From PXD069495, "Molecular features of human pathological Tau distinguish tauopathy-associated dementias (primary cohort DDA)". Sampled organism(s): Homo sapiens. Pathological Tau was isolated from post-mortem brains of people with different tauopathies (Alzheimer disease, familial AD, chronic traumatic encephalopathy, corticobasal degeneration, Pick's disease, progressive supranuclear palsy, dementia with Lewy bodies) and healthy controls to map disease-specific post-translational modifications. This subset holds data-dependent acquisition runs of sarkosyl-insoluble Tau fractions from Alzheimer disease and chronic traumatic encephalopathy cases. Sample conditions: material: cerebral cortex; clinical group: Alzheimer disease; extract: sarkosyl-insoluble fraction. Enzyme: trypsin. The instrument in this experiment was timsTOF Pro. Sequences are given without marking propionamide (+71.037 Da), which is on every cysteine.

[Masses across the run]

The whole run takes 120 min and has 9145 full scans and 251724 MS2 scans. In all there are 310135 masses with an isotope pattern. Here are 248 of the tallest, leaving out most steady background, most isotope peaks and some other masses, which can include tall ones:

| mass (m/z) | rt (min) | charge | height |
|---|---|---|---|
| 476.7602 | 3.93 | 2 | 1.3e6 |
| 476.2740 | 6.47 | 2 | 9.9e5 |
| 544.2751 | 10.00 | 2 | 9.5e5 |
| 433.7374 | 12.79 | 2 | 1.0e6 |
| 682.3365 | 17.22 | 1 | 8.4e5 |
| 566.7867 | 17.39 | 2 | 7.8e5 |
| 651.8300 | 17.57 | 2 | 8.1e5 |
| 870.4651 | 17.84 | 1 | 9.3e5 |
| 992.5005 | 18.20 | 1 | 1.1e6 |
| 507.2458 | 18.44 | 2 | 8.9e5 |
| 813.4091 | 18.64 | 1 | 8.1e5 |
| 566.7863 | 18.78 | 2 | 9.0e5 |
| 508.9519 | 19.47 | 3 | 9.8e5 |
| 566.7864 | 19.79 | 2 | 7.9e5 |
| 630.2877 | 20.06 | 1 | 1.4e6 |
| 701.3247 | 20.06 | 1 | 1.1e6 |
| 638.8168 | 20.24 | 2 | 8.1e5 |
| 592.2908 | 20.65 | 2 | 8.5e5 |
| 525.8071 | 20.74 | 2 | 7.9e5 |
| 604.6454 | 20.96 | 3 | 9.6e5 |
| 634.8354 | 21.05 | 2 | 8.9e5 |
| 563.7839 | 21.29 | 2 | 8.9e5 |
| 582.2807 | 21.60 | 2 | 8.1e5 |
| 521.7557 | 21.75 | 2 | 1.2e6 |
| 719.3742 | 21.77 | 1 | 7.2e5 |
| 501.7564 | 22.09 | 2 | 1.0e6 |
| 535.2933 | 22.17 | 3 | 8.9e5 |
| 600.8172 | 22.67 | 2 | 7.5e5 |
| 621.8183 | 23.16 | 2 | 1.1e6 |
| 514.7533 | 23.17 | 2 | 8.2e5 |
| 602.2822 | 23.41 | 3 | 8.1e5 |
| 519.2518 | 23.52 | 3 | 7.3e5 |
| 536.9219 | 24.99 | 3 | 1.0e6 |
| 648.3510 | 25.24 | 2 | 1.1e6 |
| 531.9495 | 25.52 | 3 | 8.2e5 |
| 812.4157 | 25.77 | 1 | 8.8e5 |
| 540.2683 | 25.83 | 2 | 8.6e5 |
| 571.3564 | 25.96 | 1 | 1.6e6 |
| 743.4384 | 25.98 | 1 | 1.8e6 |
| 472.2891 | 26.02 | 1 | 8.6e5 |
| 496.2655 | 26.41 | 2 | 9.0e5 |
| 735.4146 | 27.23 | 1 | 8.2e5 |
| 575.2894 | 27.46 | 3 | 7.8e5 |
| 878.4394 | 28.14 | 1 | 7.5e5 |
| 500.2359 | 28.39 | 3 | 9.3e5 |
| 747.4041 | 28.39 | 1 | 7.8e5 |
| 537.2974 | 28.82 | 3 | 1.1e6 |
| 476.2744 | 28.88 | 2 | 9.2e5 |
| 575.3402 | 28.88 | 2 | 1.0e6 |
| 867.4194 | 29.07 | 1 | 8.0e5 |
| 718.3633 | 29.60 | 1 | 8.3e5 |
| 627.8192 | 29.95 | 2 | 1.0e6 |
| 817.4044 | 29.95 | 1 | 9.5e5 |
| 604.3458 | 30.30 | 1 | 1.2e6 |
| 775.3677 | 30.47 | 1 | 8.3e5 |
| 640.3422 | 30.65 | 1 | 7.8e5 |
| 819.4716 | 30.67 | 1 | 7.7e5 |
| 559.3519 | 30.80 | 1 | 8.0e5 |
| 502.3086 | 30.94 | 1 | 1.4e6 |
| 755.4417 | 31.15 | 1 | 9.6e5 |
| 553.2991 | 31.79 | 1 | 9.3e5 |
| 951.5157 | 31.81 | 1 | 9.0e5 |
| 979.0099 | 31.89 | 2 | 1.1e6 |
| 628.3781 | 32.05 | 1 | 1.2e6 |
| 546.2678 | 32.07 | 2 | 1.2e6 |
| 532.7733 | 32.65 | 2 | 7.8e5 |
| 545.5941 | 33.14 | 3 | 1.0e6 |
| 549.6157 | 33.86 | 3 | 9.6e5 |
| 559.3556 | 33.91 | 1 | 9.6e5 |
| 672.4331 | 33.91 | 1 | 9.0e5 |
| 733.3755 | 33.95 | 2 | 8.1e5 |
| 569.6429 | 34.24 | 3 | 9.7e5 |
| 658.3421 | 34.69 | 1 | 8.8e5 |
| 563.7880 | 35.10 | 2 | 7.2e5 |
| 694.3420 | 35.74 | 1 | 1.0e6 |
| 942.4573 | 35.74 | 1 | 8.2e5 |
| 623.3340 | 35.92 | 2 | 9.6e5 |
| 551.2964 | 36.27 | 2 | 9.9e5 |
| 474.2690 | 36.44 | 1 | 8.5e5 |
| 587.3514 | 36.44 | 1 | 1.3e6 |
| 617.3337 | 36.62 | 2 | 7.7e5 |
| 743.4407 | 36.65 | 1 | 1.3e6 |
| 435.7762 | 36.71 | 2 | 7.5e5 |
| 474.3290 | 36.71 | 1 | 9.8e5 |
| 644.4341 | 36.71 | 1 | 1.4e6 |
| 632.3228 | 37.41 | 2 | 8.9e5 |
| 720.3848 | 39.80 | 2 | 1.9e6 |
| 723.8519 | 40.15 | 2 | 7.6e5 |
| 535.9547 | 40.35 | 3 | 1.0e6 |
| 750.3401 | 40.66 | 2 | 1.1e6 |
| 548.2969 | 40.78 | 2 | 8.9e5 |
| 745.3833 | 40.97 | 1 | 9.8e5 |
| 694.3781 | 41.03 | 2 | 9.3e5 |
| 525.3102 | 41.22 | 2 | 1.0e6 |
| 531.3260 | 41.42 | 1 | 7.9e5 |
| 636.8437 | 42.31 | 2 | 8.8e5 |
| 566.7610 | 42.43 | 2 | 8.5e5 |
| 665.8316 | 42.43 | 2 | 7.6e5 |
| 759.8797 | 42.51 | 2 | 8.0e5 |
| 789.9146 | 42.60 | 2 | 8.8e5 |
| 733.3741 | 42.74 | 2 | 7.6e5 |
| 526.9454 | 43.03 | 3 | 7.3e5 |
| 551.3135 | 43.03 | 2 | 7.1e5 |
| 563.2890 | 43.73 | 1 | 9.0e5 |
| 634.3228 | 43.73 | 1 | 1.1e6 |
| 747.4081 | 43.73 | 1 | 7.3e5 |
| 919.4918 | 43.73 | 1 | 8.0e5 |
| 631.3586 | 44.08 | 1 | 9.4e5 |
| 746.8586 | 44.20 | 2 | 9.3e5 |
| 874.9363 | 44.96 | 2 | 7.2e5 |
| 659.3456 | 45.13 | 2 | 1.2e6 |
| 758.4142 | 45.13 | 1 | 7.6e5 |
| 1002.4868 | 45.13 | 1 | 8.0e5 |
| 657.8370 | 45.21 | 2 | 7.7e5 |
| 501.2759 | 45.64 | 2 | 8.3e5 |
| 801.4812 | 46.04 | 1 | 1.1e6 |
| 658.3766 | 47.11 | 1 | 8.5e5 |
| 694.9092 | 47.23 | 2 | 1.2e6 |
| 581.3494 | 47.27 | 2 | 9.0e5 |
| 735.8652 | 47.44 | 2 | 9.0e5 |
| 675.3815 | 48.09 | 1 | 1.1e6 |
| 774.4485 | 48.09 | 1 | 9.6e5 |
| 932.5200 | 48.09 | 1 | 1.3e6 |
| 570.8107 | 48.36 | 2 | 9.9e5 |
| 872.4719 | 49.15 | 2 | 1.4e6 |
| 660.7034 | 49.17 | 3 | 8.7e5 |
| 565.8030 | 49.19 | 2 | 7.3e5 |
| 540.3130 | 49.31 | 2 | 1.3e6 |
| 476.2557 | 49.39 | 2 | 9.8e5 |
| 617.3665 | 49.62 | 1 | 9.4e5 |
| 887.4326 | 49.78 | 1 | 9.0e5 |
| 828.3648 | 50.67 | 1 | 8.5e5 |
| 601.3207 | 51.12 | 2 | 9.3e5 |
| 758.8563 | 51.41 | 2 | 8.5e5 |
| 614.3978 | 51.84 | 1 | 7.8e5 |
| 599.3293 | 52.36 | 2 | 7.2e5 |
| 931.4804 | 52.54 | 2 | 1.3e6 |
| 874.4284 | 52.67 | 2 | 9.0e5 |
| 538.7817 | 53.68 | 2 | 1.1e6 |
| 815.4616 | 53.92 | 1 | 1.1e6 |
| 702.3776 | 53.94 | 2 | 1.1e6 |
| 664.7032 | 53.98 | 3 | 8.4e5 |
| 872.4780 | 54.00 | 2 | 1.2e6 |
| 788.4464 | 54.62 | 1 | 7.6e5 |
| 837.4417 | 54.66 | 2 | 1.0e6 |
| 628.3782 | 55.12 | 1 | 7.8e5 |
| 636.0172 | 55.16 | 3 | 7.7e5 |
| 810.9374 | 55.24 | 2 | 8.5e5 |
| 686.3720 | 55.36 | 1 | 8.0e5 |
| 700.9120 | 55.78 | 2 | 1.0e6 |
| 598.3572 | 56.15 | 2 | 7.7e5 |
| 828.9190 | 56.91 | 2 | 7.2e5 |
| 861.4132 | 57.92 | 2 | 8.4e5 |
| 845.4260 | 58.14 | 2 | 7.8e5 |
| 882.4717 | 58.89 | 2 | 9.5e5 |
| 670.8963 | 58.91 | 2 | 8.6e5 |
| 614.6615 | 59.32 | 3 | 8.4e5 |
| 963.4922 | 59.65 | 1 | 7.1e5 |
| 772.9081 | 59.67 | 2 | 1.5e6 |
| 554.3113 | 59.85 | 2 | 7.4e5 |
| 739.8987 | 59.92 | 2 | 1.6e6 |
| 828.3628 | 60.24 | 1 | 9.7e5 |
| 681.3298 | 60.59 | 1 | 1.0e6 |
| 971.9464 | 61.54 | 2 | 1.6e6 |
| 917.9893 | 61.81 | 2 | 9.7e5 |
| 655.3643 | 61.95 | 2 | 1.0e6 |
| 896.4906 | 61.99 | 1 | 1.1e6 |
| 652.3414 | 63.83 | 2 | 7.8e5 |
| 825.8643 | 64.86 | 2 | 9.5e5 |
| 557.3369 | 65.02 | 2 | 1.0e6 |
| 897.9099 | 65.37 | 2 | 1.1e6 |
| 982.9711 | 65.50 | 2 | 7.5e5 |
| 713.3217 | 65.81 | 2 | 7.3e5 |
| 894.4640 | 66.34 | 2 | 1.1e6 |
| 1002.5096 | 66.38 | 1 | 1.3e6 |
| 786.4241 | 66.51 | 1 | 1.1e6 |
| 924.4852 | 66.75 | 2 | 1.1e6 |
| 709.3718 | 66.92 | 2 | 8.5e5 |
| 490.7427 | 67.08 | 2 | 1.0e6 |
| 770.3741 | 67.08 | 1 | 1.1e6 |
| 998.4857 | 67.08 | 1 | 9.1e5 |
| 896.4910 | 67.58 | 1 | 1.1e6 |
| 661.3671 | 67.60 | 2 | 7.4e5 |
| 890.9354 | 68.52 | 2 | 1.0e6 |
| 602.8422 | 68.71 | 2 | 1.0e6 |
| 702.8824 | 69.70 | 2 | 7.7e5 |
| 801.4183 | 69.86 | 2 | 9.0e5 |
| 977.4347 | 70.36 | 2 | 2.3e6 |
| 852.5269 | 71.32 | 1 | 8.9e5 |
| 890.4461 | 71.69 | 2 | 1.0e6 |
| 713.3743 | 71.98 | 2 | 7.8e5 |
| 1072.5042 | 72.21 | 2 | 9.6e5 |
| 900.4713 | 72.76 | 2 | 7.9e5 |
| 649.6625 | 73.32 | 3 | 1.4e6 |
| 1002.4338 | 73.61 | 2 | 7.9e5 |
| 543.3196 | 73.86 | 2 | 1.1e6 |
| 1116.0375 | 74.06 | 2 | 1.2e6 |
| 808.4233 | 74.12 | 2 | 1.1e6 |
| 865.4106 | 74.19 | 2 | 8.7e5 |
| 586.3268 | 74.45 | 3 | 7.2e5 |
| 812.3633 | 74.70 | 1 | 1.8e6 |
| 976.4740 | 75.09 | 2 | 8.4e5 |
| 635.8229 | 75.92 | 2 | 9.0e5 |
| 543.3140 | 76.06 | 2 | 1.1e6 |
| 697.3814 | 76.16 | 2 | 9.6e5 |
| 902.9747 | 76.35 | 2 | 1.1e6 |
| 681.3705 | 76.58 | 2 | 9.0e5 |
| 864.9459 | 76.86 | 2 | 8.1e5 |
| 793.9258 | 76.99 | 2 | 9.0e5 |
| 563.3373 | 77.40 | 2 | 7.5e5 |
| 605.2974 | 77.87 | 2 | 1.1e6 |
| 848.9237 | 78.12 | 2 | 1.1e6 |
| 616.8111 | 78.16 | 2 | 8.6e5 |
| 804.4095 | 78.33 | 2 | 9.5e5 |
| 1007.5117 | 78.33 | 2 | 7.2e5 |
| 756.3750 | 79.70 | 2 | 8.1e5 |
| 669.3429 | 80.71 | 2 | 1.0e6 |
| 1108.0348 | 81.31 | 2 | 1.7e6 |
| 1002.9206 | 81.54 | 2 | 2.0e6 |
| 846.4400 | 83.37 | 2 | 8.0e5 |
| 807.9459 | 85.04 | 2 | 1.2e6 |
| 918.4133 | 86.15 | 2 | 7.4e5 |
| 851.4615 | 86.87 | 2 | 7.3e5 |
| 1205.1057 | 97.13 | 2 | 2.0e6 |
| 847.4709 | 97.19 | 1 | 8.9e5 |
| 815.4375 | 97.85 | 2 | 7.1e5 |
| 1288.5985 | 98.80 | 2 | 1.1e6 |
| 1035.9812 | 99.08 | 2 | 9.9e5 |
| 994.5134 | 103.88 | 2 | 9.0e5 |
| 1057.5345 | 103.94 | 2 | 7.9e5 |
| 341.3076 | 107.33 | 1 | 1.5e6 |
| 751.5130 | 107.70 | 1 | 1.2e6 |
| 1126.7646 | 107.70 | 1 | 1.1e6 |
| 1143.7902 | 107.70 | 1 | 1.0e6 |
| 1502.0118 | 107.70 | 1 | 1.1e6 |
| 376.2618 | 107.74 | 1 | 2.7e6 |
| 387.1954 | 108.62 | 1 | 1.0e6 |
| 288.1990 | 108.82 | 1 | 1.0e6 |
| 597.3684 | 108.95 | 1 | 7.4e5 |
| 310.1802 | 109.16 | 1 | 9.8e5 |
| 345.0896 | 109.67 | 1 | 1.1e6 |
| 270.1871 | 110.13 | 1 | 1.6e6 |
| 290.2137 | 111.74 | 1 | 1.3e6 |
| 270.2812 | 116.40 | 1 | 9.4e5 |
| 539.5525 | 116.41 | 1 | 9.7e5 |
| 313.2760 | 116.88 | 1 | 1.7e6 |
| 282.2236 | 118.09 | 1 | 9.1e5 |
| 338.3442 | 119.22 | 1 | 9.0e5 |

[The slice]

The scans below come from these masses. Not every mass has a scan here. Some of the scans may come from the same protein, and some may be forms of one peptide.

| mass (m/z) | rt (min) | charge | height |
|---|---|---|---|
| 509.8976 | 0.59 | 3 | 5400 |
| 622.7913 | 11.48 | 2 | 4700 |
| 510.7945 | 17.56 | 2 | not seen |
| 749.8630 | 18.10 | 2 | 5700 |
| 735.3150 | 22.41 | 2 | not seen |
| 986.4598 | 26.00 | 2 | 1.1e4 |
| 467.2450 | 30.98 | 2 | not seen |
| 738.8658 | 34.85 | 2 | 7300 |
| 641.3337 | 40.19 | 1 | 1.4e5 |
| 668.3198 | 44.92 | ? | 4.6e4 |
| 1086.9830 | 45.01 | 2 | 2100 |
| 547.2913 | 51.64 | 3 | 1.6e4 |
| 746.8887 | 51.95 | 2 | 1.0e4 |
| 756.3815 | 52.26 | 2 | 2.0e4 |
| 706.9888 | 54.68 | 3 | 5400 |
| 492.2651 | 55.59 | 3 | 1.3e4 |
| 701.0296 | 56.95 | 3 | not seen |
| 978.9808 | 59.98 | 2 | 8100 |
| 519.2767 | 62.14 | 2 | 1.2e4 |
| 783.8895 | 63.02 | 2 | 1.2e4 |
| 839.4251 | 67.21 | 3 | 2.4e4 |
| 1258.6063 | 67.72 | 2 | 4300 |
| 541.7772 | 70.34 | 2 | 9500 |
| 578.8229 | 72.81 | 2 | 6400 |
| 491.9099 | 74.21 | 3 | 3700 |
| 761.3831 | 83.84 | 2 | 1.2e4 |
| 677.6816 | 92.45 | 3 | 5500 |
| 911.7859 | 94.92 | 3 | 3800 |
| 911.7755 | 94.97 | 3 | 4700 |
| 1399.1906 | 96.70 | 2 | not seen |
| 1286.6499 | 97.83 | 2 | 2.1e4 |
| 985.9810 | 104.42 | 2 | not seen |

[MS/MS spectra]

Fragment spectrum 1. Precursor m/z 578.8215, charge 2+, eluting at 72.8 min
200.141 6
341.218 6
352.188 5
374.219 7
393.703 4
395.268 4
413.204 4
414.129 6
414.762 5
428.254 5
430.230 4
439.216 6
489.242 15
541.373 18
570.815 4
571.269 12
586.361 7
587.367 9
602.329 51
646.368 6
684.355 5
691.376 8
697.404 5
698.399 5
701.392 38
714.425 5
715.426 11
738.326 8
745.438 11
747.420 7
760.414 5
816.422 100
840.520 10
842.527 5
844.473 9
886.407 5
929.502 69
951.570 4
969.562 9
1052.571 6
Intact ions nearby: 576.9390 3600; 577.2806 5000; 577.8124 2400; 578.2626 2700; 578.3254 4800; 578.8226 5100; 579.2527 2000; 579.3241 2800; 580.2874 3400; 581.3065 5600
Possible identities:
- NLLDVIDQAR - almost certain
Protein: Focal adhesion kinase 1 (PTK2, Q05397)
Fragment annotation: 200.141: a2 | 341.218: b3 | 374.219: y3 | 439.216: b4-NH3 | 489.242: y4 | 602.329: y5 | 684.355: y6-NH3 | 701.392: y6 | 816.422: y7 | 929.502: y8

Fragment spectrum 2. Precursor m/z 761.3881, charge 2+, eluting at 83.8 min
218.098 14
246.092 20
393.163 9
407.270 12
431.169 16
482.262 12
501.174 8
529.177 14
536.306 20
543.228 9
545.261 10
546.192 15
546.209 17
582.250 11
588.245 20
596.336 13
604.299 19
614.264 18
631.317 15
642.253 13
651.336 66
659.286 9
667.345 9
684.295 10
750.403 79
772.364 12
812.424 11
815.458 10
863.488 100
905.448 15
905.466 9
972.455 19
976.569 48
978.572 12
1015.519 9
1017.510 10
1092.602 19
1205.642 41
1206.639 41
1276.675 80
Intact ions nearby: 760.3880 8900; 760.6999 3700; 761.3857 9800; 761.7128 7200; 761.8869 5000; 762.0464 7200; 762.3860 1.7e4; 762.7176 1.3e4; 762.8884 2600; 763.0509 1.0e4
Possible identities:
- ACANDLLVDEFLK - almost certain
Protein: Mitogen-activated protein kinase kinase kinase 5 (MAP3K5, Q99683)
Fragment annotation: 218.098: a2 | 246.092: b2 | 407.270: y3 | 431.169: b4 | 529.177: b5-NH3 | 536.306: y4 | 546.192: b5 | 642.253: b6-NH3 | 651.336: y5 | 659.286: b6 | 750.403: y6 | 772.364: b7 | 863.488: y7 | 976.569: y8 | 1205.642: y10 | 1206.639: y10 iso1 | 1276.675: y11

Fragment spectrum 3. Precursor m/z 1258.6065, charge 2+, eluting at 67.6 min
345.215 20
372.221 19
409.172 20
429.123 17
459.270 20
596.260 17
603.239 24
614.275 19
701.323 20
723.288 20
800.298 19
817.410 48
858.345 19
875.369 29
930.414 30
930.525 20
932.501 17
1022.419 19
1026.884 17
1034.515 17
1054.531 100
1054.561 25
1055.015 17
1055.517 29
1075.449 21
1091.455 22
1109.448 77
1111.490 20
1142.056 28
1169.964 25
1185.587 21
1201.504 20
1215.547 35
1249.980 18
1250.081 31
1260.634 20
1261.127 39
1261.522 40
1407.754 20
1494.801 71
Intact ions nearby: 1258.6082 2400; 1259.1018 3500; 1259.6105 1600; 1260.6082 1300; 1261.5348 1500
Possible identities:
- SFCPGGTDSVSPPPSVITQENLGR - about even
Protein: (E3-independent) E2 ubiquitin-conjugating enzyme (UBE2O, Q9C0C9), if the peptide is right
Fragment annotation: 459.270: y4 | 817.410: y7 | 1022.419: b10 | 1054.531: y21^2 | 1091.455: b11-H2O | 1109.448: b11 | 1250.081: parent-NH3^2 | 1407.754: y13 | 1494.801: y14

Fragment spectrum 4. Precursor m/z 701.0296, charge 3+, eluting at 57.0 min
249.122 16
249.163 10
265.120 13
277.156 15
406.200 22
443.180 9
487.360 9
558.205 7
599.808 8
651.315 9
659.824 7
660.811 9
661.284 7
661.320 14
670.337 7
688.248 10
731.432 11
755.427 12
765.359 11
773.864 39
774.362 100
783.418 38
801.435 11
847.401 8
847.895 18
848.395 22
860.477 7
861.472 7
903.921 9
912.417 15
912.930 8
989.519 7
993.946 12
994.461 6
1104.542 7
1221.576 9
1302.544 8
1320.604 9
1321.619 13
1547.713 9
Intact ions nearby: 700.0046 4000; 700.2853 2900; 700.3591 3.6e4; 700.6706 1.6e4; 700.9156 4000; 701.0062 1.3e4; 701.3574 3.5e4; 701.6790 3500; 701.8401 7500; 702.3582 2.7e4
Possible identities:
- AVDRPMLPQEYAVEAHFK - about even
Protein: Arf-GAP with dual PH domain-containing protein 1 (ADAP1, O75689), if the peptide is right
Fragment annotation: 277.156: y2-NH3 | 651.315: y11-NH3^2 | 659.824: y11^2 | 670.337: b6 | 755.427: a7 | 783.418: b7 | 801.435: y7 | 1221.576: y10

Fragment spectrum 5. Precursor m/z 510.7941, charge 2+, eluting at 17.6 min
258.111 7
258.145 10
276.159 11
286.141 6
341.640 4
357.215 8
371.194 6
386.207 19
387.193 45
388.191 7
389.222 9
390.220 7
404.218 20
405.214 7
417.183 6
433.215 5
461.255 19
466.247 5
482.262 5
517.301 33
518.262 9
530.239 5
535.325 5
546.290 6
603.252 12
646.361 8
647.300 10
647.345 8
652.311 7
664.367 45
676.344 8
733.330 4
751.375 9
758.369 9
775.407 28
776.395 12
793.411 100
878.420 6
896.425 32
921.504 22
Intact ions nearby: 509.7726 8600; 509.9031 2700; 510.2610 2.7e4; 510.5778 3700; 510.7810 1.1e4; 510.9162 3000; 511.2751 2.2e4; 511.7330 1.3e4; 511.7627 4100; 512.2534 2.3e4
Possible identities:
- VKEFLQEK - almost certain
Protein: Arf-GAP domain and FG repeat-containing protein 1 (AGFG1, P52594) (or a close relative)
Fragment annotation: 258.111: int(QE) | 258.145: y2-H2O | 276.159: y2 | 357.215: b3 | 371.194: int(LQE) | 386.207: y3-H2O | 387.193: y3-NH3 | 389.222: int(FLQ) | 404.218: y3 | 405.214: int(KEF) | 461.255: y7^2 | 517.301: y4 | 518.262: int(EFLQ) | 646.361: y5-H2O | 647.345: y5-NH3 | 664.367: y5 | 775.407: y6-H2O | 776.395: y6-NH3 | 793.411: y6 | 921.504: y7

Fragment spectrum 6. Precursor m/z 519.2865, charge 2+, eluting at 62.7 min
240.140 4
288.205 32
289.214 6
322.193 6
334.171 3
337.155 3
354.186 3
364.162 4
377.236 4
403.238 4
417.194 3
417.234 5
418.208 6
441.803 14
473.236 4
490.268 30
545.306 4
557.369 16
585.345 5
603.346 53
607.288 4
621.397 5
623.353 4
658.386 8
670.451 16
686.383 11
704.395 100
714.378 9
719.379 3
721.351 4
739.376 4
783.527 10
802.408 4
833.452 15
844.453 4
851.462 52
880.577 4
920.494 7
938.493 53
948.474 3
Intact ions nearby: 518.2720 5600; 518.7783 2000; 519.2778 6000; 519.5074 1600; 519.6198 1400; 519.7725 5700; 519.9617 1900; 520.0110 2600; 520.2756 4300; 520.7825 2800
Possible identities:
- VSFTLSDLR - almost certain
Protein: E3 ubiquitin-protein ligase HECW2 (HECW2, Q9P2P5)
Fragment annotation: 288.205: y2 | 417.234: y7-H2O^2 | 473.236: y4-NH3 | 490.268: y4 | 603.346: y5 | 686.383: y6-H2O | 704.395: y6 | 833.452: y7-H2O | 851.462: y7 | 938.493: y8

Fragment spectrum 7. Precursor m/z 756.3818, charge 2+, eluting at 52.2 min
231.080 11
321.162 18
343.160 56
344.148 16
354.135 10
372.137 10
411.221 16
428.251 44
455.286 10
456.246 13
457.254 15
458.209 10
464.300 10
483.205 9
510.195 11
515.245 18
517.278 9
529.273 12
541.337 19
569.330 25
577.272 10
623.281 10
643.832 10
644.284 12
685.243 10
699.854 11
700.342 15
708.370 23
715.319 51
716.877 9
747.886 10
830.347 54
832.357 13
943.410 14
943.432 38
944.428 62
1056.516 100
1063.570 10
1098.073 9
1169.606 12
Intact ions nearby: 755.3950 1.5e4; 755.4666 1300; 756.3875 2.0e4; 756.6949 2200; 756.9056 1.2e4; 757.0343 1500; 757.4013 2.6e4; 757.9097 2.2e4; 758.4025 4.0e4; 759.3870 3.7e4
Possible identities:
- LDNILLDAEGHCK - almost certain
Protein: Protein kinase C epsilon type (PRKCE, Q02156)
Fragment annotation: 321.162: y2 | 343.160: b3 | 428.251: a4 | 455.286: int(ILLD) | 456.246: b4 | 515.245: y4 | 541.337: a5 | 569.330: b5 | 644.284: y5 | 715.319: y6 | 830.347: y7 | 943.432: y8 | 1056.516: y9 | 1169.606: y10

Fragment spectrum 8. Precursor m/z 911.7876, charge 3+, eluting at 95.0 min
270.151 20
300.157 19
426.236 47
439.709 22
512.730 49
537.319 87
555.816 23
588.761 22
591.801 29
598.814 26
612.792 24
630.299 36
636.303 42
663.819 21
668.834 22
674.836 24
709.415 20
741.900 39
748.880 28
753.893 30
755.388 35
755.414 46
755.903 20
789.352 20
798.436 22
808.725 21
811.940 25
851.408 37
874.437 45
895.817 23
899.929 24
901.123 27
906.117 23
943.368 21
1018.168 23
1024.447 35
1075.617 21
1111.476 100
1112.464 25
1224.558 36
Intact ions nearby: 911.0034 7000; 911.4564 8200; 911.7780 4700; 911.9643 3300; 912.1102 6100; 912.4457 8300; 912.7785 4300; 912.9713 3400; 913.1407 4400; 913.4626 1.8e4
Possible identities:
- ISN(deam)GGLEEGKPVDLVLSCVDNFEAR - more likely than not
Protein: Ubiquitin-like modifier-activating enzyme 5 (UBA5, Q9GZZ9), if the peptide is right
Fragment annotation: 300.157: int(GLE) | 512.730: y8^2 | 591.801: b12^2 | 612.792: y10^2 | 636.303: y5 | 755.388: b15^2 | 811.940: b16^2 | 874.437: y15^2 | 906.117: parent-NH3^3 | 1024.447: y8 | 1111.476: y9 | 1224.558: y10

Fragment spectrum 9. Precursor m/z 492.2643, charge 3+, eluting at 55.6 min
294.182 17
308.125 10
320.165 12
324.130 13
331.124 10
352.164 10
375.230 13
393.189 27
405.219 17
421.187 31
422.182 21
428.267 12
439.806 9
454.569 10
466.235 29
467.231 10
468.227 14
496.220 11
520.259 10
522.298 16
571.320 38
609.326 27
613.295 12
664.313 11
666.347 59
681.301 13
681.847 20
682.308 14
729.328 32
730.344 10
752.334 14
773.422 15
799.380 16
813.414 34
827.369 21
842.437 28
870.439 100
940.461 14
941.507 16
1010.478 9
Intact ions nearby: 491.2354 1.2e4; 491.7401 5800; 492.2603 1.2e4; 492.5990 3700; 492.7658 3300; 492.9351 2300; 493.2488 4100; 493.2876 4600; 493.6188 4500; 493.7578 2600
Possible identities:
- LPADHVSGYLQFK - highly likely
Protein: E3 ubiquitin-protein ligase HECW2 (HECW2, Q9P2P5)
Fragment annotation: 294.182: y2 | 405.219: y3-NH3 | 454.569: y12^3 | 842.437: y7 | 940.461: b9 | 941.507: y8

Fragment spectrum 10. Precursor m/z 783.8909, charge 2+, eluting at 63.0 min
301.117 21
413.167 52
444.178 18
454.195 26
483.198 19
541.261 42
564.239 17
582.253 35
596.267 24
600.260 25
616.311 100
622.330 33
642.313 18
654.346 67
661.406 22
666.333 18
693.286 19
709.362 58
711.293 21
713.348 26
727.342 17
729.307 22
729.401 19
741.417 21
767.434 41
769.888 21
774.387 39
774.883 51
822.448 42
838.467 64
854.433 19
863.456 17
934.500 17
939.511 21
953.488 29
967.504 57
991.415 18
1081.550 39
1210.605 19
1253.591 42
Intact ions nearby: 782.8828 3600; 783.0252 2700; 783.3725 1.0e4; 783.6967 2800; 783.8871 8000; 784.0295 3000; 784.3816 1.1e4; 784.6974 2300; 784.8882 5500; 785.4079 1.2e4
Possible identities:
- QAIGDQMLSYNLGR with an M+1 precursor - more likely than not
- Q(deam)AIGDQMLSYNLGR - less likely
A deamidated peptide is hard to tell from a heavier isotope of the unmodified one.
Protein: E3 ubiquitin-protein ligase HECW2 (HECW2, Q9P2P5)
Fragment annotation (first sequence): 596.267: b6-NH3 | 622.330: y5 | 709.362: y6 | 774.387: parent-H2O^2 | 774.883: parent-NH3^2 | 822.448: y7 | 953.488: y8 | 1081.550: y9 | 1253.591: y11

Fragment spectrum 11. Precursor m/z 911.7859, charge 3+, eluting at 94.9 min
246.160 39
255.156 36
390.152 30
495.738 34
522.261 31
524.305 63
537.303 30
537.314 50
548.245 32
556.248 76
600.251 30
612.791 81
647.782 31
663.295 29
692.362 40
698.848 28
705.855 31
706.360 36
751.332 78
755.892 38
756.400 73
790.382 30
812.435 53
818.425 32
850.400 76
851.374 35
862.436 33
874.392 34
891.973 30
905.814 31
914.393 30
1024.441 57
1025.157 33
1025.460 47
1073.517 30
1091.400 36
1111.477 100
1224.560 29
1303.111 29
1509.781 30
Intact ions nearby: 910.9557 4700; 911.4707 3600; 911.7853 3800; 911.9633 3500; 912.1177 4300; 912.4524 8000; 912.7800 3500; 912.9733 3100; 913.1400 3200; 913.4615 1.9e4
Possible identities:
- ISN(deam)GGLEEGKPVDLVLSCVDNFEAR - more likely than not
Protein: Ubiquitin-like modifier-activating enzyme 5 (UBA5, Q9GZZ9), if the peptide is right
Fragment annotation: 246.160: y2 | 522.261: y4 | 524.305: int(PVDLV) | 556.248: y9^2 | 612.791: y10^2 | 705.855: b14^2 | 706.360: b14^2 iso1 | 751.332: y6 | 850.400: y7 | 1024.441: y8 | 1111.477: y9 | 1224.560: y10 | 1509.781: b15

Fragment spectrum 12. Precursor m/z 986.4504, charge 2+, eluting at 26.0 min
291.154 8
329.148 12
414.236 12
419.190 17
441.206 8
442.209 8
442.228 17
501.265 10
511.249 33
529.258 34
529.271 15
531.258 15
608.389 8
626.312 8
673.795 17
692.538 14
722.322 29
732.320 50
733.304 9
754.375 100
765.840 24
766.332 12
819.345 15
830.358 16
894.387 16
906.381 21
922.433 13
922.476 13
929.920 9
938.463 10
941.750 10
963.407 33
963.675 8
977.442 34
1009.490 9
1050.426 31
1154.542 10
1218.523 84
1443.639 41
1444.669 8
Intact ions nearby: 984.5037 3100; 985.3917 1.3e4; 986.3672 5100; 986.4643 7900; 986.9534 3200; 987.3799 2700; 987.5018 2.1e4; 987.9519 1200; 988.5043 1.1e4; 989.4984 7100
Possible identities:
- IAGAESPQPASGSSPSEEDR - almost certain
Protein: Protein kinase C epsilon type (PRKCE, Q02156)
Fragment annotation: 329.148: int(AGAE) | 414.236: a5 | 419.190: y3 | 442.228: b5 | 501.265: a6 | 511.249: b6-H2O | 529.258: b6 | 626.312: b7 | 673.795: y13^2 | 722.322: y14^2 | 732.320: y6 | 754.375: b8 | 765.840: y15^2 | 819.345: y7 | 830.358: y16^2 | 894.387: y18^2 | 906.381: y8 | 922.476: b10 | 929.920: y19^2 | 963.407: y9 | 977.442: parent-H2O^2 | 1009.490: b11 | 1050.426: y10 | 1218.523: y12 | 1443.639: y14

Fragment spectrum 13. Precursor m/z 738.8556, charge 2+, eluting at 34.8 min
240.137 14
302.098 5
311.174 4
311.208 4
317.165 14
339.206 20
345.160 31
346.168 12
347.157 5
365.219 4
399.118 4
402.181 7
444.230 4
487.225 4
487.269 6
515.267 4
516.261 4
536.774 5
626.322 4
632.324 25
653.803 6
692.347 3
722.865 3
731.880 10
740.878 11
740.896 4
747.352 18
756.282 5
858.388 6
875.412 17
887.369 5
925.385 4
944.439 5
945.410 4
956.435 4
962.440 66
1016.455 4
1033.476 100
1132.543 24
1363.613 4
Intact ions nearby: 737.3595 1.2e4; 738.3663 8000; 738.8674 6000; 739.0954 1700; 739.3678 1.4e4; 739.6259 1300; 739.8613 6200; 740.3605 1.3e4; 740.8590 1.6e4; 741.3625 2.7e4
Possible identities:
- LGCVASQN(deam)GEDAIK - almost certain
Protein: Protein kinase C epsilon type (PRKCE, Q02156)
Fragment annotation: 302.098: int(N(deam)GE) | 317.165: a3 | 345.160: b3 | 402.181: int(GCVA) | 444.230: b4 | 487.269: a5 | 515.267: b5 | 632.324: y6 | 653.803: y12^2 | 747.352: y7 | 858.388: y8-NH3 | 875.412: y8 | 944.439: y9-H2O | 945.410: y9-NH3 | 962.440: y9 | 1016.455: y10-NH3 | 1033.476: y10 | 1132.543: y11 | 1363.613: y13

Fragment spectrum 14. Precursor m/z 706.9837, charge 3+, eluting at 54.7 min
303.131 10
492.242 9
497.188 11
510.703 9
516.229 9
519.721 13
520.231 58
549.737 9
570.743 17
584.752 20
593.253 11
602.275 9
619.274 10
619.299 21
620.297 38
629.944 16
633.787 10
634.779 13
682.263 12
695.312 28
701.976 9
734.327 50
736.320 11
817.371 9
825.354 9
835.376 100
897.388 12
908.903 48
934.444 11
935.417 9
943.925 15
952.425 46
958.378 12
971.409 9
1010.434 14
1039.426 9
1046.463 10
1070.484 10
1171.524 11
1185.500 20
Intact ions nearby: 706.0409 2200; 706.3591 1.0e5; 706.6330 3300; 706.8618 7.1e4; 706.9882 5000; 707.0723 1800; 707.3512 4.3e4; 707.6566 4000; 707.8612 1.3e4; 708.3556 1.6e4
Possible identities:
- TNSPAWHDEFVTDVCNGR - highly likely
Protein: Protein kinase C epsilon type (PRKCE, Q02156)
Fragment annotation: 303.131: b3 | 519.721: b9^2 | 520.231: y4 | 593.253: b10^2 | 602.275: y5-NH3 | 619.299: y5 | 633.787: b11-H2O^2 | 734.327: y6 | 817.371: y7-H2O | 835.376: y7 | 908.903: y15^2 | 934.444: y8 | 952.425: y16^2 | 1185.500: b10

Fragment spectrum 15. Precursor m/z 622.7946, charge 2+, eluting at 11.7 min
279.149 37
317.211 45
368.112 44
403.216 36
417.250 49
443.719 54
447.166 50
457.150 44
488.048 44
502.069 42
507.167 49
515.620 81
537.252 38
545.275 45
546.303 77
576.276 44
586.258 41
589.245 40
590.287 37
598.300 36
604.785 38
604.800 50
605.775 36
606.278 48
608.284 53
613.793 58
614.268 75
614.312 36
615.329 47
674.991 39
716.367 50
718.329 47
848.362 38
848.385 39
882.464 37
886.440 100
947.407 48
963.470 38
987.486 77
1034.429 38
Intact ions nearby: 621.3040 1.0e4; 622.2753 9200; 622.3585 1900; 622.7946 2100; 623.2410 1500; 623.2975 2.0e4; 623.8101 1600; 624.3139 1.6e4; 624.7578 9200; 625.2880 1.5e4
Possible identities:
- QETPDQVGSQR - highly likely
Protein: Protein kinase C epsilon type (PRKCE, Q02156)
Fragment annotation: 443.719: y8^2 | 546.303: y5 | 613.793: parent-H2O^2 | 886.440: y8 | 987.486: y9

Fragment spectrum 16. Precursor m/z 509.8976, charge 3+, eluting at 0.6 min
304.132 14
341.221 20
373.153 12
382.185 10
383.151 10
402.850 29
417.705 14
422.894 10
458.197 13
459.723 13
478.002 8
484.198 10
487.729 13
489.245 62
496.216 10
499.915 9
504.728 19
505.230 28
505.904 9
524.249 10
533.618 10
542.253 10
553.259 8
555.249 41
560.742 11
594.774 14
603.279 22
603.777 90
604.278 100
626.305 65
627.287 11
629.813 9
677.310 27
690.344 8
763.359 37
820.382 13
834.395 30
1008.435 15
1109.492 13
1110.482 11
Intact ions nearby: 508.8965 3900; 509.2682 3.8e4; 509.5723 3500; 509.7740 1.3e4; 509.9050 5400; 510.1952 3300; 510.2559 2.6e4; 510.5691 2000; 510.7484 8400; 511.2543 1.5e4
Possible identities:
- SSFPTCAHHGQER - almost certain
Protein: E3 ubiquitin-protein ligase HECW2 (HECW2, Q9P2P5)
Fragment annotation: 304.132: b3-H2O | 373.153: int(PTC) | 382.185: y6^2 | 383.151: int(CAH) | 417.705: y7^2 | 484.198: int(TCAH) | 489.245: y4 | 496.216: y8-NH3^2 | 504.728: y8^2 | 555.249: y9^2 | 594.774: y10-H2O^2 | 603.777: y10^2 | 604.278: y10^2 iso1 | 626.305: y5 | 677.310: y11^2 | 763.359: y6 | 834.395: y7 | 1008.435: y8 | 1109.492: y9

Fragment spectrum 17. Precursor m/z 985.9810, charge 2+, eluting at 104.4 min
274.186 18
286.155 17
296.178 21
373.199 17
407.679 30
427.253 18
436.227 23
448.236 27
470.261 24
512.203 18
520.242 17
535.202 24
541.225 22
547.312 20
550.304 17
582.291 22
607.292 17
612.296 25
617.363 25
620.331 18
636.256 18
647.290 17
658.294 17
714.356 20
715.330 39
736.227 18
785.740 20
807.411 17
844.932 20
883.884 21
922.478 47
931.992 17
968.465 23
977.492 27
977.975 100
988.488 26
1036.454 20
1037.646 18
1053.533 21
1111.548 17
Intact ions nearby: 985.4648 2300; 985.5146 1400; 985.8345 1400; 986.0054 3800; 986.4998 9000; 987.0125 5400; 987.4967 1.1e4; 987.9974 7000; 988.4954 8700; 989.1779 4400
Possible identities:
- QELVDFWMDFLVEATK - highly likely
Protein: Mitogen-activated protein kinase kinase kinase 5 (MAP3K5, Q99683)
Fragment annotation: 448.236: y4 | 470.261: b4 | 547.312: y5 | 714.356: b6-H2O | 715.330: b6-NH3 | 922.478: y8 | 1053.533: y9

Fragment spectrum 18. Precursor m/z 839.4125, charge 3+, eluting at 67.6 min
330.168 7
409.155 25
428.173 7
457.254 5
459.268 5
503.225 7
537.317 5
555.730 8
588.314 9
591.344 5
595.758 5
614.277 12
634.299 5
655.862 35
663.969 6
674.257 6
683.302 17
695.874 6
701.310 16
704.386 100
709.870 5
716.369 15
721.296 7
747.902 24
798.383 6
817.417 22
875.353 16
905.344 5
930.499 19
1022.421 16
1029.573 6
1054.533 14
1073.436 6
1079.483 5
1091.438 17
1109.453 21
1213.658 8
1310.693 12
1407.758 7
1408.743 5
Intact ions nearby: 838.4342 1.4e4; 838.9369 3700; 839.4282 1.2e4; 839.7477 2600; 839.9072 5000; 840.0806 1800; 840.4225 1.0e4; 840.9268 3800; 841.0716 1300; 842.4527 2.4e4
Possible identities:
- SFCPGGTDSVSPPPSVITQENLGR - almost certain
Protein: (E3-independent) E2 ubiquitin-conjugating enzyme (UBE2O, Q9C0C9)
Fragment annotation: 409.155: b3 | 459.268: y4 | 588.314: y5 | 655.862: y12^2 | 695.874: y13-NH3^2 | 704.386: y13^2 | 716.369: y6 | 721.296: b7 | 747.902: y14^2 | 817.417: y7 | 905.344: b9-H2O | 930.499: y8 | 1022.421: b10 | 1029.573: y9 | 1054.533: y21^2 | 1091.438: b11-H2O | 1109.453: b11 | 1213.658: y11 | 1310.693: y12 | 1407.758: y13

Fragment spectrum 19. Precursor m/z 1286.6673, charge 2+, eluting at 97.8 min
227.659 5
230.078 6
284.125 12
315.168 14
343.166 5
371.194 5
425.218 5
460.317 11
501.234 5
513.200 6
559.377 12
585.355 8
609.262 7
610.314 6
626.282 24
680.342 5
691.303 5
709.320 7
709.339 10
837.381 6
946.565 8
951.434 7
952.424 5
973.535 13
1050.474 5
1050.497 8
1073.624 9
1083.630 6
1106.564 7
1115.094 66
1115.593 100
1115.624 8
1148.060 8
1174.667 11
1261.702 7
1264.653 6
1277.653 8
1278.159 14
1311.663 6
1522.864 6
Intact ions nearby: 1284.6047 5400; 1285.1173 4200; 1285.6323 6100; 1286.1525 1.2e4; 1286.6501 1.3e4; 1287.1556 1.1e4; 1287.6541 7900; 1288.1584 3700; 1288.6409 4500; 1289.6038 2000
Possible identities:
- DGGIPADPNNVFLSTGASDAIVTVLK with an M+1 precursor - highly likely
Protein: Alanine aminotransferase 1 (GPT, P24298)
Fragment annotation: 230.078: b3 | 284.125: int(PAD) | 315.168: a4 | 343.166: b4 | 425.218: int(PNNV) | 460.317: y4 | 559.377: y5 | 609.262: int(PADPNN) | 626.282: b7 | 837.381: b9 | 951.434: b10 | 973.535: y19^2 | 1050.474: b11 | 1073.624: y11 | 1106.564: y22-NH3^2 | 1115.094: y22^2 | 1115.593: y22^2 iso1 | 1174.667: y12 | 1261.702: y13 | 1277.653: parent-NH3^2 | 1278.159: parent-NH3^2 iso1

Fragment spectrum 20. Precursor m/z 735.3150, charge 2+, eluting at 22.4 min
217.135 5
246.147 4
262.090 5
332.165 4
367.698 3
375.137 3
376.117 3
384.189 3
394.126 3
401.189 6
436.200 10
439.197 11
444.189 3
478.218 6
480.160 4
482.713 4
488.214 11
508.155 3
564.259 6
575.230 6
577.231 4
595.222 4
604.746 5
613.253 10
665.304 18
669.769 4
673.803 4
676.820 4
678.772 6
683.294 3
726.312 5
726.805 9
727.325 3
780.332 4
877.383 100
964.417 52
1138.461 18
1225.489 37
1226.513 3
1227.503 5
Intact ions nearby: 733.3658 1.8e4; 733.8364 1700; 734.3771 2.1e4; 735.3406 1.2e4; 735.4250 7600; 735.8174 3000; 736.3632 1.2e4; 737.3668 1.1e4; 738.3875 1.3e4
Possible identities:
- IMSCSPDTQCSR - almost certain
Protein: (E3-independent) E2 ubiquitin-conjugating enzyme (UBE2O, Q9C0C9)
Fragment annotation: 217.135: a2 | 332.165: b3 | 436.200: y3 | 439.197: y7^2 | 480.160: int(MSCS) | 482.713: y8^2 | 564.259: y4 | 575.230: b5-H2O | 604.746: y10-NH3^2 | 613.253: y10^2 | 665.304: y5 | 669.769: y11-H2O^2 | 678.772: y11^2 | 726.312: parent-H2O^2 | 726.805: parent-NH3^2 | 780.332: y6 | 877.383: y7 | 964.417: y8 | 1138.461: y9 | 1225.489: y10

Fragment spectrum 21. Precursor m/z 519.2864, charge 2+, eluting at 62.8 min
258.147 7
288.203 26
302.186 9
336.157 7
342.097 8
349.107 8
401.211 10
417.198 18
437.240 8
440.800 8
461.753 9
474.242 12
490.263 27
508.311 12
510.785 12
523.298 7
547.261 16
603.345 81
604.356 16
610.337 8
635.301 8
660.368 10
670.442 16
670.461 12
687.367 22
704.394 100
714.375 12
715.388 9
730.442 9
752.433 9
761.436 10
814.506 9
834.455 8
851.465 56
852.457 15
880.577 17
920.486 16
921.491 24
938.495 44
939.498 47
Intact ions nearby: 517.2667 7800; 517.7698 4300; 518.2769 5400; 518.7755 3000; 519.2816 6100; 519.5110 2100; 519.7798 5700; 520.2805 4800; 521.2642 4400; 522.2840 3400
The same precursor as scan 6 and at about the same time. Shared peaks include scan 6's y2, y4, y5, y6, y7 and y8.
Possible identities:
- VSFTLSDLR - almost certain
Protein: E3 ubiquitin-protein ligase HECW2 (HECW2, Q9P2P5)
Fragment annotation: 288.203: y2 | 336.157: int(SFT) | 417.198: int(TLSD) | 490.263: y4 | 603.345: y5 | 687.367: y6-NH3 | 704.394: y6 | 851.465: y7 | 920.486: y8-H2O | 938.495: y8 | 939.498: y8 iso1

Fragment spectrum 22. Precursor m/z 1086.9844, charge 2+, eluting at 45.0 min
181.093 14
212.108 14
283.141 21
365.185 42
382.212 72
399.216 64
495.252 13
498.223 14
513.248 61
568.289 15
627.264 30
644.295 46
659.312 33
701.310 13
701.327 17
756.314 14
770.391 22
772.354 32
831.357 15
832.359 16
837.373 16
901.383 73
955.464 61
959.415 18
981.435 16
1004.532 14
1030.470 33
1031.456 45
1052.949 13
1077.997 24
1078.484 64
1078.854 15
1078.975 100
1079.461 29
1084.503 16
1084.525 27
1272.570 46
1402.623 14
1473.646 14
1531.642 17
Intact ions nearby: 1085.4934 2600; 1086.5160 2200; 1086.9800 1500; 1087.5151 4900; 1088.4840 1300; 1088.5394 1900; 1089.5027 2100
Possible identities:
- NPAVMMGAEGMEGGASGNLHSR - almost certain
Protein: E3 ubiquitin-protein ligase HECW2 (HECW2, Q9P2P5)
Fragment annotation: 283.141: b3 | 365.185: b4-NH3 | 382.212: b4 | 399.216: y3 | 513.248: b5 | 627.264: b6-NH3 | 644.295: b6 | 701.310: b7 | 770.391: y7 | 772.354: b8 | 901.383: b9 | 955.464: y10 | 981.435: y20^2 | 1077.997: parent-H2O^2 | 1078.484: parent-NH3^2 | 1084.503: y11 | 1272.570: y13

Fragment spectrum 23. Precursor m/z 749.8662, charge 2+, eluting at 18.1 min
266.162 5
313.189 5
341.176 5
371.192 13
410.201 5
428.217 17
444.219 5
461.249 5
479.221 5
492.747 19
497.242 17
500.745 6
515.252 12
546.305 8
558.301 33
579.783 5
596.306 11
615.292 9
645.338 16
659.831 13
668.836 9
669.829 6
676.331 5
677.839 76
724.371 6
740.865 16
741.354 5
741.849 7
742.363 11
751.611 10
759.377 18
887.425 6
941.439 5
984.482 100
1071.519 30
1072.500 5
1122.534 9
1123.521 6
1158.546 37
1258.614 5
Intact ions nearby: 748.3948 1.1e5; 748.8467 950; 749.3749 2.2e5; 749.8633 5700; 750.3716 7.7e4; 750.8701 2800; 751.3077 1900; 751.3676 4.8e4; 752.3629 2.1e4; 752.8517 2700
Possible identities:
- GSPVSSPQNSPGTQR - almost certain
Protein: E3 ubiquitin-protein ligase HECW2 (HECW2, Q9P2P5)
Fragment annotation: 313.189: a4 | 341.176: b4 | 371.192: y7-H2O^2 | 410.201: b5-H2O | 428.217: b5 | 444.219: y8^2 | 461.249: y4 | 492.747: y9^2 | 497.242: b6-H2O | 515.252: b6 | 558.301: y5 | 579.783: y11^2 | 596.306: int(PVSSPQ) | 645.338: y6 | 668.836: y13-H2O^2 | 677.839: y13^2 | 740.865: parent-H2O^2 | 741.354: parent-NH3^2 | 741.849: parent-NH3^2 iso1 | 742.363: y7-NH3 | 759.377: y7 | 887.425: y8 | 941.439: b10 | 984.482: y9 | 1071.519: y10 | 1158.546: y11

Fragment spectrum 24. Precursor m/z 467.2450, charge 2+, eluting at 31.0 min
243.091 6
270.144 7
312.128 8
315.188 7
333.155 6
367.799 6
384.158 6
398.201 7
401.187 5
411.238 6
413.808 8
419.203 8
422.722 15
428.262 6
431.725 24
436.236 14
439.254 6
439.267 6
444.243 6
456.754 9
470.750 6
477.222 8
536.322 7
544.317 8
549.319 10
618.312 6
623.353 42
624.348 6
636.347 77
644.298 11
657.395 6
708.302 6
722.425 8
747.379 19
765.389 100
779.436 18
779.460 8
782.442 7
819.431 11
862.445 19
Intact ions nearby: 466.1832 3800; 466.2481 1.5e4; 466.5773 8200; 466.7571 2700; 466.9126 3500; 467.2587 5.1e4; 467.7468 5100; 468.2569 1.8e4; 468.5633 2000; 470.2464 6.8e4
Possible identities:
- APESINFR - almost certain
Protein: Focal adhesion kinase 1 (PTK2, Q05397)
Fragment annotation: 270.144: a3 | 419.203: y3-NH3 | 422.722: y7-H2O^2 | 431.725: y7^2 | 436.236: y3 | 549.319: y4 | 636.347: y5 | 747.379: y6-H2O | 765.389: y6 | 862.445: y7

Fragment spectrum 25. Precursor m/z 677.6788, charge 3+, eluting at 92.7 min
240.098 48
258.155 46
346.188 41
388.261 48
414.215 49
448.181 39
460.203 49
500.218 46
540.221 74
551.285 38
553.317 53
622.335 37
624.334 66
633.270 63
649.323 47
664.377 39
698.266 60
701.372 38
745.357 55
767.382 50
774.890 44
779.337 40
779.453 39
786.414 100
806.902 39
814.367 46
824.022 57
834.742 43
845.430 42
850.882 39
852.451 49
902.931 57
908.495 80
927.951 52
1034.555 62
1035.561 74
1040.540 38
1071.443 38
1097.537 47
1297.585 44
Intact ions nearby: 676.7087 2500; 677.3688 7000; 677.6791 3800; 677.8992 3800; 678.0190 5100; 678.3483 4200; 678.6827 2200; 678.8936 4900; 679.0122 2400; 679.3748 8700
Possible identities:
- SISMTTFTQQEIEFLQK - highly likely
Protein: Arf-GAP domain and FG repeat-containing protein 1 (AGFG1, P52594)
Fragment annotation: 388.261: y3 | 664.377: y5 | 806.902: y13^2 | 1034.555: y8 | 1035.561: y8 iso1

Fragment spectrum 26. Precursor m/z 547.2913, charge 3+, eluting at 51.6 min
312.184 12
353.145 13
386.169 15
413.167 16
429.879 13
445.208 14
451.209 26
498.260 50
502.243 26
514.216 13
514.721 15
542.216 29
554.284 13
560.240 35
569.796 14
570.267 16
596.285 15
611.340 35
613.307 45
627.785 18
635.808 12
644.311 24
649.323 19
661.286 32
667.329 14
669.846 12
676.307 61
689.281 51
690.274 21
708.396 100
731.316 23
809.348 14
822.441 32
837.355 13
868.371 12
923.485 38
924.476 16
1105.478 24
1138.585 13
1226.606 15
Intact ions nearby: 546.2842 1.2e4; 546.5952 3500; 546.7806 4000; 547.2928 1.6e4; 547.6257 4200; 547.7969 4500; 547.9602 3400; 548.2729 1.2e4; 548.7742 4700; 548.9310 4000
Possible identities:
- STIISNTTNPIWHR - almost certain
Protein: E3 ubiquitin-protein ligase HECW2 (HECW2, Q9P2P5)
Fragment annotation: 498.260: y3 | 569.796: y9^2 | 611.340: y4 | 613.307: y10^2 | 669.846: y11^2 | 708.396: y5 | 822.441: y6 | 923.485: y7 | 1138.585: y9

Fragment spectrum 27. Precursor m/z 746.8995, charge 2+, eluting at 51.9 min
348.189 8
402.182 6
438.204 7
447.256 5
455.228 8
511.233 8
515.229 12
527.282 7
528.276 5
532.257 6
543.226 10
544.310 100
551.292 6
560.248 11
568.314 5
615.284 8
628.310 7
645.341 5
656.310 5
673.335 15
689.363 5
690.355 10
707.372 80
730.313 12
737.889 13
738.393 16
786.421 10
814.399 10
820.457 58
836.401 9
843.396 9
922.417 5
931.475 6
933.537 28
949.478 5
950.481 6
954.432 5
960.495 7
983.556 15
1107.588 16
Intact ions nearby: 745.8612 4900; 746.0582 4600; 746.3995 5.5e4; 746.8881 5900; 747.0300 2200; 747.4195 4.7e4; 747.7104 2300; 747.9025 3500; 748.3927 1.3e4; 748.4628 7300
Possible identities:
- IGTNCIIYPVNSK - almost certain
Protein: (E3-independent) E2 ubiquitin-conjugating enzyme (UBE2O, Q9C0C9)
Fragment annotation: 348.189: y3 | 402.182: int(NCI) | 447.256: y4 | 527.282: y5-NH3 | 532.257: a5 | 543.226: b5-NH3 | 544.310: y5 | 560.248: b5 | 645.341: a6 | 656.310: b6-NH3 | 673.335: b6 | 689.363: y6-H2O | 690.355: y12^2 | 707.372: y6 | 737.889: parent-H2O^2 | 738.393: parent-NH3^2 | 786.421: b7 | 820.457: y7 | 931.475: b8-H2O | 933.537: y8 | 949.478: b8 | 950.481: b8 iso1 | 1107.588: y9

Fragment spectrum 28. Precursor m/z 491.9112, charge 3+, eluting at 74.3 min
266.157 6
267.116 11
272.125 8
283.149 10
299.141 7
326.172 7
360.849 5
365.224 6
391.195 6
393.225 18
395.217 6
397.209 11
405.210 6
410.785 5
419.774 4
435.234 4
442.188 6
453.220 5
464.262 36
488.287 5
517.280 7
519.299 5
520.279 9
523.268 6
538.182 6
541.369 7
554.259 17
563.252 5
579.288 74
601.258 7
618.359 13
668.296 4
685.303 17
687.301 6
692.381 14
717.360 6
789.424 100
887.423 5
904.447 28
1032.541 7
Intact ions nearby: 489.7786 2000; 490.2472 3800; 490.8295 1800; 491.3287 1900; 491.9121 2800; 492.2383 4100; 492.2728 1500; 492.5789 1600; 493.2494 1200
Possible identities:
- MYFKDPLDAFAR - almost certain
Protein: Arf-GAP with dual PH domain-containing protein 1 (ADAP1, O75689)
Fragment annotation: 267.116: a2 | 326.172: int(DPL) | 393.225: y3 | 395.217: y7^2 | 397.209: int(PLDA) | 442.188: b3 | 464.262: y4 | 554.259: int(YFKD) | 579.288: y5 | 685.303: b5 | 692.381: y6 | 789.424: y7 | 887.423: y8-NH3 | 904.447: y8 | 1032.541: y9

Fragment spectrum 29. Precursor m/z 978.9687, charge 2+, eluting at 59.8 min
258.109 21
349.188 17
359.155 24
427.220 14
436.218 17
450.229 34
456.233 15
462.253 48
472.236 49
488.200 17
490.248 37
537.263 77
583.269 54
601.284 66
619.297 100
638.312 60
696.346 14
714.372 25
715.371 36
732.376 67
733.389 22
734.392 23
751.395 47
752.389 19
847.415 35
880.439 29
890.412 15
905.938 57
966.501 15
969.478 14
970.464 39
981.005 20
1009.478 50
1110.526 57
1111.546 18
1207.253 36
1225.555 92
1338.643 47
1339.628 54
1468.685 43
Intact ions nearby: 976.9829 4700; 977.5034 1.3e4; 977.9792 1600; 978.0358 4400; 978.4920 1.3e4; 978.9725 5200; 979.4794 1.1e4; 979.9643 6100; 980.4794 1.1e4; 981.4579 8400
Possible identities:
- TSSTLEIDTEELTSTSSR - almost certain
Protein: E3 ubiquitin-protein ligase HECW2 (HECW2, Q9P2P5)
Fragment annotation: 258.109: b3-H2O | 349.188: y3 | 359.155: b4-H2O | 450.229: y4 | 462.253: a5 | 472.236: b5-H2O | 490.248: b5 | 537.263: y5 | 601.284: b6-H2O | 619.297: b6 | 638.312: y6 | 714.372: b7-H2O | 732.376: b7 | 733.389: y7-H2O | 751.395: y7 | 847.415: b8 | 880.439: y8 | 970.464: parent-NH3^2 | 1009.478: y9 | 1110.526: y10 | 1225.555: y11 | 1338.643: y12

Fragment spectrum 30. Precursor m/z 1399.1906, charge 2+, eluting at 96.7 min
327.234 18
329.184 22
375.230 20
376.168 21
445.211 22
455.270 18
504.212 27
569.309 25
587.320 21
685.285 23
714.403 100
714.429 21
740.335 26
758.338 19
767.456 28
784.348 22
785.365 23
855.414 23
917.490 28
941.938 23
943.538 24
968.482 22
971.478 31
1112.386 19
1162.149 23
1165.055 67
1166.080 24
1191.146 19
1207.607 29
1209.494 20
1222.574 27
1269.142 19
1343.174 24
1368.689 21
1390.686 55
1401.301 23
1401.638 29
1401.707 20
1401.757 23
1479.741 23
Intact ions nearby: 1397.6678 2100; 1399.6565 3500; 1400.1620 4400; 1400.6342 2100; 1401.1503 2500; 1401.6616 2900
Possible identities:
- LAGINPCTETFTGTLQYMAPEIIDK - about even
Protein: Mitogen-activated protein kinase kinase kinase 5 (MAP3K5, Q99683), if the peptide is right
Fragment annotation: 375.230: y3 | 714.403: y6 | 855.414: y15-NH3^2 | 1165.055: y20^2 | 1207.607: y10 | 1390.686: parent-NH3^2

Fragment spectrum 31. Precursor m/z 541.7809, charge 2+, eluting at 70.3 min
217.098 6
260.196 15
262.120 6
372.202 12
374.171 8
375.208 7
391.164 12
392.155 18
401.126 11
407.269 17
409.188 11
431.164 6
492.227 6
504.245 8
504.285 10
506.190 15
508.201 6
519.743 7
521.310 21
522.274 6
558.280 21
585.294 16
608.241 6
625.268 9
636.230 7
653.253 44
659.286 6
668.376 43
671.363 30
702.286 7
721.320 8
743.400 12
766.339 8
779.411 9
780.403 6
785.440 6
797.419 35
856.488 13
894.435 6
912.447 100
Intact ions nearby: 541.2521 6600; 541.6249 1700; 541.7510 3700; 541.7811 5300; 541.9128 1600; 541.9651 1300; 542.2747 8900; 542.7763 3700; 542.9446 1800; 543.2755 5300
Possible identities:
- GLDEFNFIK - almost certain
Protein: Protein kinase C epsilon type (PRKCE, Q02156)
Fragment annotation: 260.196: y2 | 262.120: int(FN) | 391.164: int(EFN) | 407.269: y3 | 409.188: int(FNF) | 504.285: y4-NH3 | 506.190: int(DEFN) | 521.310: y4 | 522.274: int(FNFI) | 668.376: y5 | 779.411: y6-H2O | 780.403: y6-NH3 | 797.419: y6 | 894.435: y7-H2O | 912.447: y7

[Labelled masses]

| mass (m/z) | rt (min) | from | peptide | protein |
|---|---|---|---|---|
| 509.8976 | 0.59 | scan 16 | SSFPTCAHHGQER | HECW2 |
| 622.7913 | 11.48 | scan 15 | QETPDQVGSQR | PRKCE |
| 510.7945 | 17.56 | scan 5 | VKEFLQEK | AGFG1 (or a close relative) |
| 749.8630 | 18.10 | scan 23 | GSPVSSPQNSPGTQR | HECW2 |
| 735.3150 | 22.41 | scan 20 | IMSCSPDTQCSR | UBE2O |
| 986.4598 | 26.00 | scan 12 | IAGAESPQPASGSSPSEEDR | PRKCE |
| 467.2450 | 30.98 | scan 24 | APESINFR | PTK2 |
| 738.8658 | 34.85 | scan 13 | LGCVASQN(deam)GEDAIK | PRKCE |
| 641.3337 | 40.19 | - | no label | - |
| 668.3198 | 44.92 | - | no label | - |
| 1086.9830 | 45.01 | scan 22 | NPAVMMGAEGMEGGASGNLHSR | HECW2 |
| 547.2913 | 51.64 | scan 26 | STIISNTTNPIWHR | HECW2 |
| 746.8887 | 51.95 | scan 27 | IGTNCIIYPVNSK | UBE2O |
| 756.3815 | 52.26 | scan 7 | LDNILLDAEGHCK | PRKCE |
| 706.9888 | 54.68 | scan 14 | TNSPAWHDEFVTDVCNGR | PRKCE |
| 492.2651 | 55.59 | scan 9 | LPADHVSGYLQFK | HECW2 |
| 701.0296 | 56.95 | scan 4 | AVDRPMLPQEYAVEAHFK (uncertain) | ADAP1, if the peptide is right |
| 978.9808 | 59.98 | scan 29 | TSSTLEIDTEELTSTSSR | HECW2 |
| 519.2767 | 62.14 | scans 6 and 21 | VSFTLSDLR | HECW2 |
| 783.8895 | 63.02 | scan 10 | QAIGDQMLSYNLGR with an M+1 precursor (uncertain) | HECW2 |
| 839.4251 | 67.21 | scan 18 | SFCPGGTDSVSPPPSVITQENLGR | UBE2O |
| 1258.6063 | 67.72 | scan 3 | SFCPGGTDSVSPPPSVITQENLGR (uncertain) | UBE2O, if the peptide is right |
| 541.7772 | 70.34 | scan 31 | GLDEFNFIK | PRKCE |
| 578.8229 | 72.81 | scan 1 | NLLDVIDQAR | PTK2 |
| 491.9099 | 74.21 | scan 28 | MYFKDPLDAFAR | ADAP1 |
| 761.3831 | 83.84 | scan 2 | ACANDLLVDEFLK | MAP3K5 |
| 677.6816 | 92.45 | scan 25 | SISMTTFTQQEIEFLQK | AGFG1 |
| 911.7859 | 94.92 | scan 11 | ISN(deam)GGLEEGKPVDLVLSCVDNFEAR (uncertain) | UBA5, if the peptide is right |
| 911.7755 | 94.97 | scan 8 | ISN(deam)GGLEEGKPVDLVLSCVDNFEAR (uncertain) | UBA5, if the peptide is right |
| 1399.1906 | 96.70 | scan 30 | LAGINPCTETFTGTLQYMAPEIIDK (uncertain) | MAP3K5, if the peptide is right |
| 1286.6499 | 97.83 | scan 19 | DGGIPADPNNVFLSTGASDAIVTVLK with an M+1 precursor | GPT |
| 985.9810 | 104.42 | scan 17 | QELVDFWMDFLVEATK | MAP3K5 |

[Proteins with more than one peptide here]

- Scans 1 and 24: 2 peptides of Focal adhesion kinase 1 (PTK2, Q05397). These scans cover residues 590-597 and 1033-1042 of its 1052 residues.
- Scans 2 and 17: 2 peptides of Mitogen-activated protein kinase kinase kinase 5 (MAP3K5, Q99683). These scans cover residues 536-551 and 927-939 of its 1374 residues. Scan 30 may belong here too.
- Scans 5 and 25: 2 peptides of Arf-GAP domain and FG repeat-containing protein 1 (AGFG1, P52594). These scans cover residues 67-83 and 113-120 of its 562 residues. 1 of the peptides could also come from a close relative.
- Scans 6, 9, 10, 16, 21, 22, 23, 26 and 29: 8 peptides of E3 ubiquitin-protein ligase HECW2 (HECW2, Q9P2P5). These scans cover residues 161-182, 185-193, 219-231, 233-246, 292-305, 307-319, 388-405 and 1166-1180 of its 1572 residues.
- Scans 7, 12, 13, 14, 15 and 31: 6 peptides of Protein kinase C epsilon type (PRKCE, Q02156). These scans cover residues 60-77, 226-236, 324-343, 404-412, 535-547 and 650-663 of its 737 residues.
- Scans 18, 20 and 27: 3 peptides of (E3-independent) E2 ubiquitin-conjugating enzyme (UBE2O, Q9C0C9). These scans cover residues 178-190, 312-335 and 397-408 of its 1292 residues. Scan 3 may belong here too.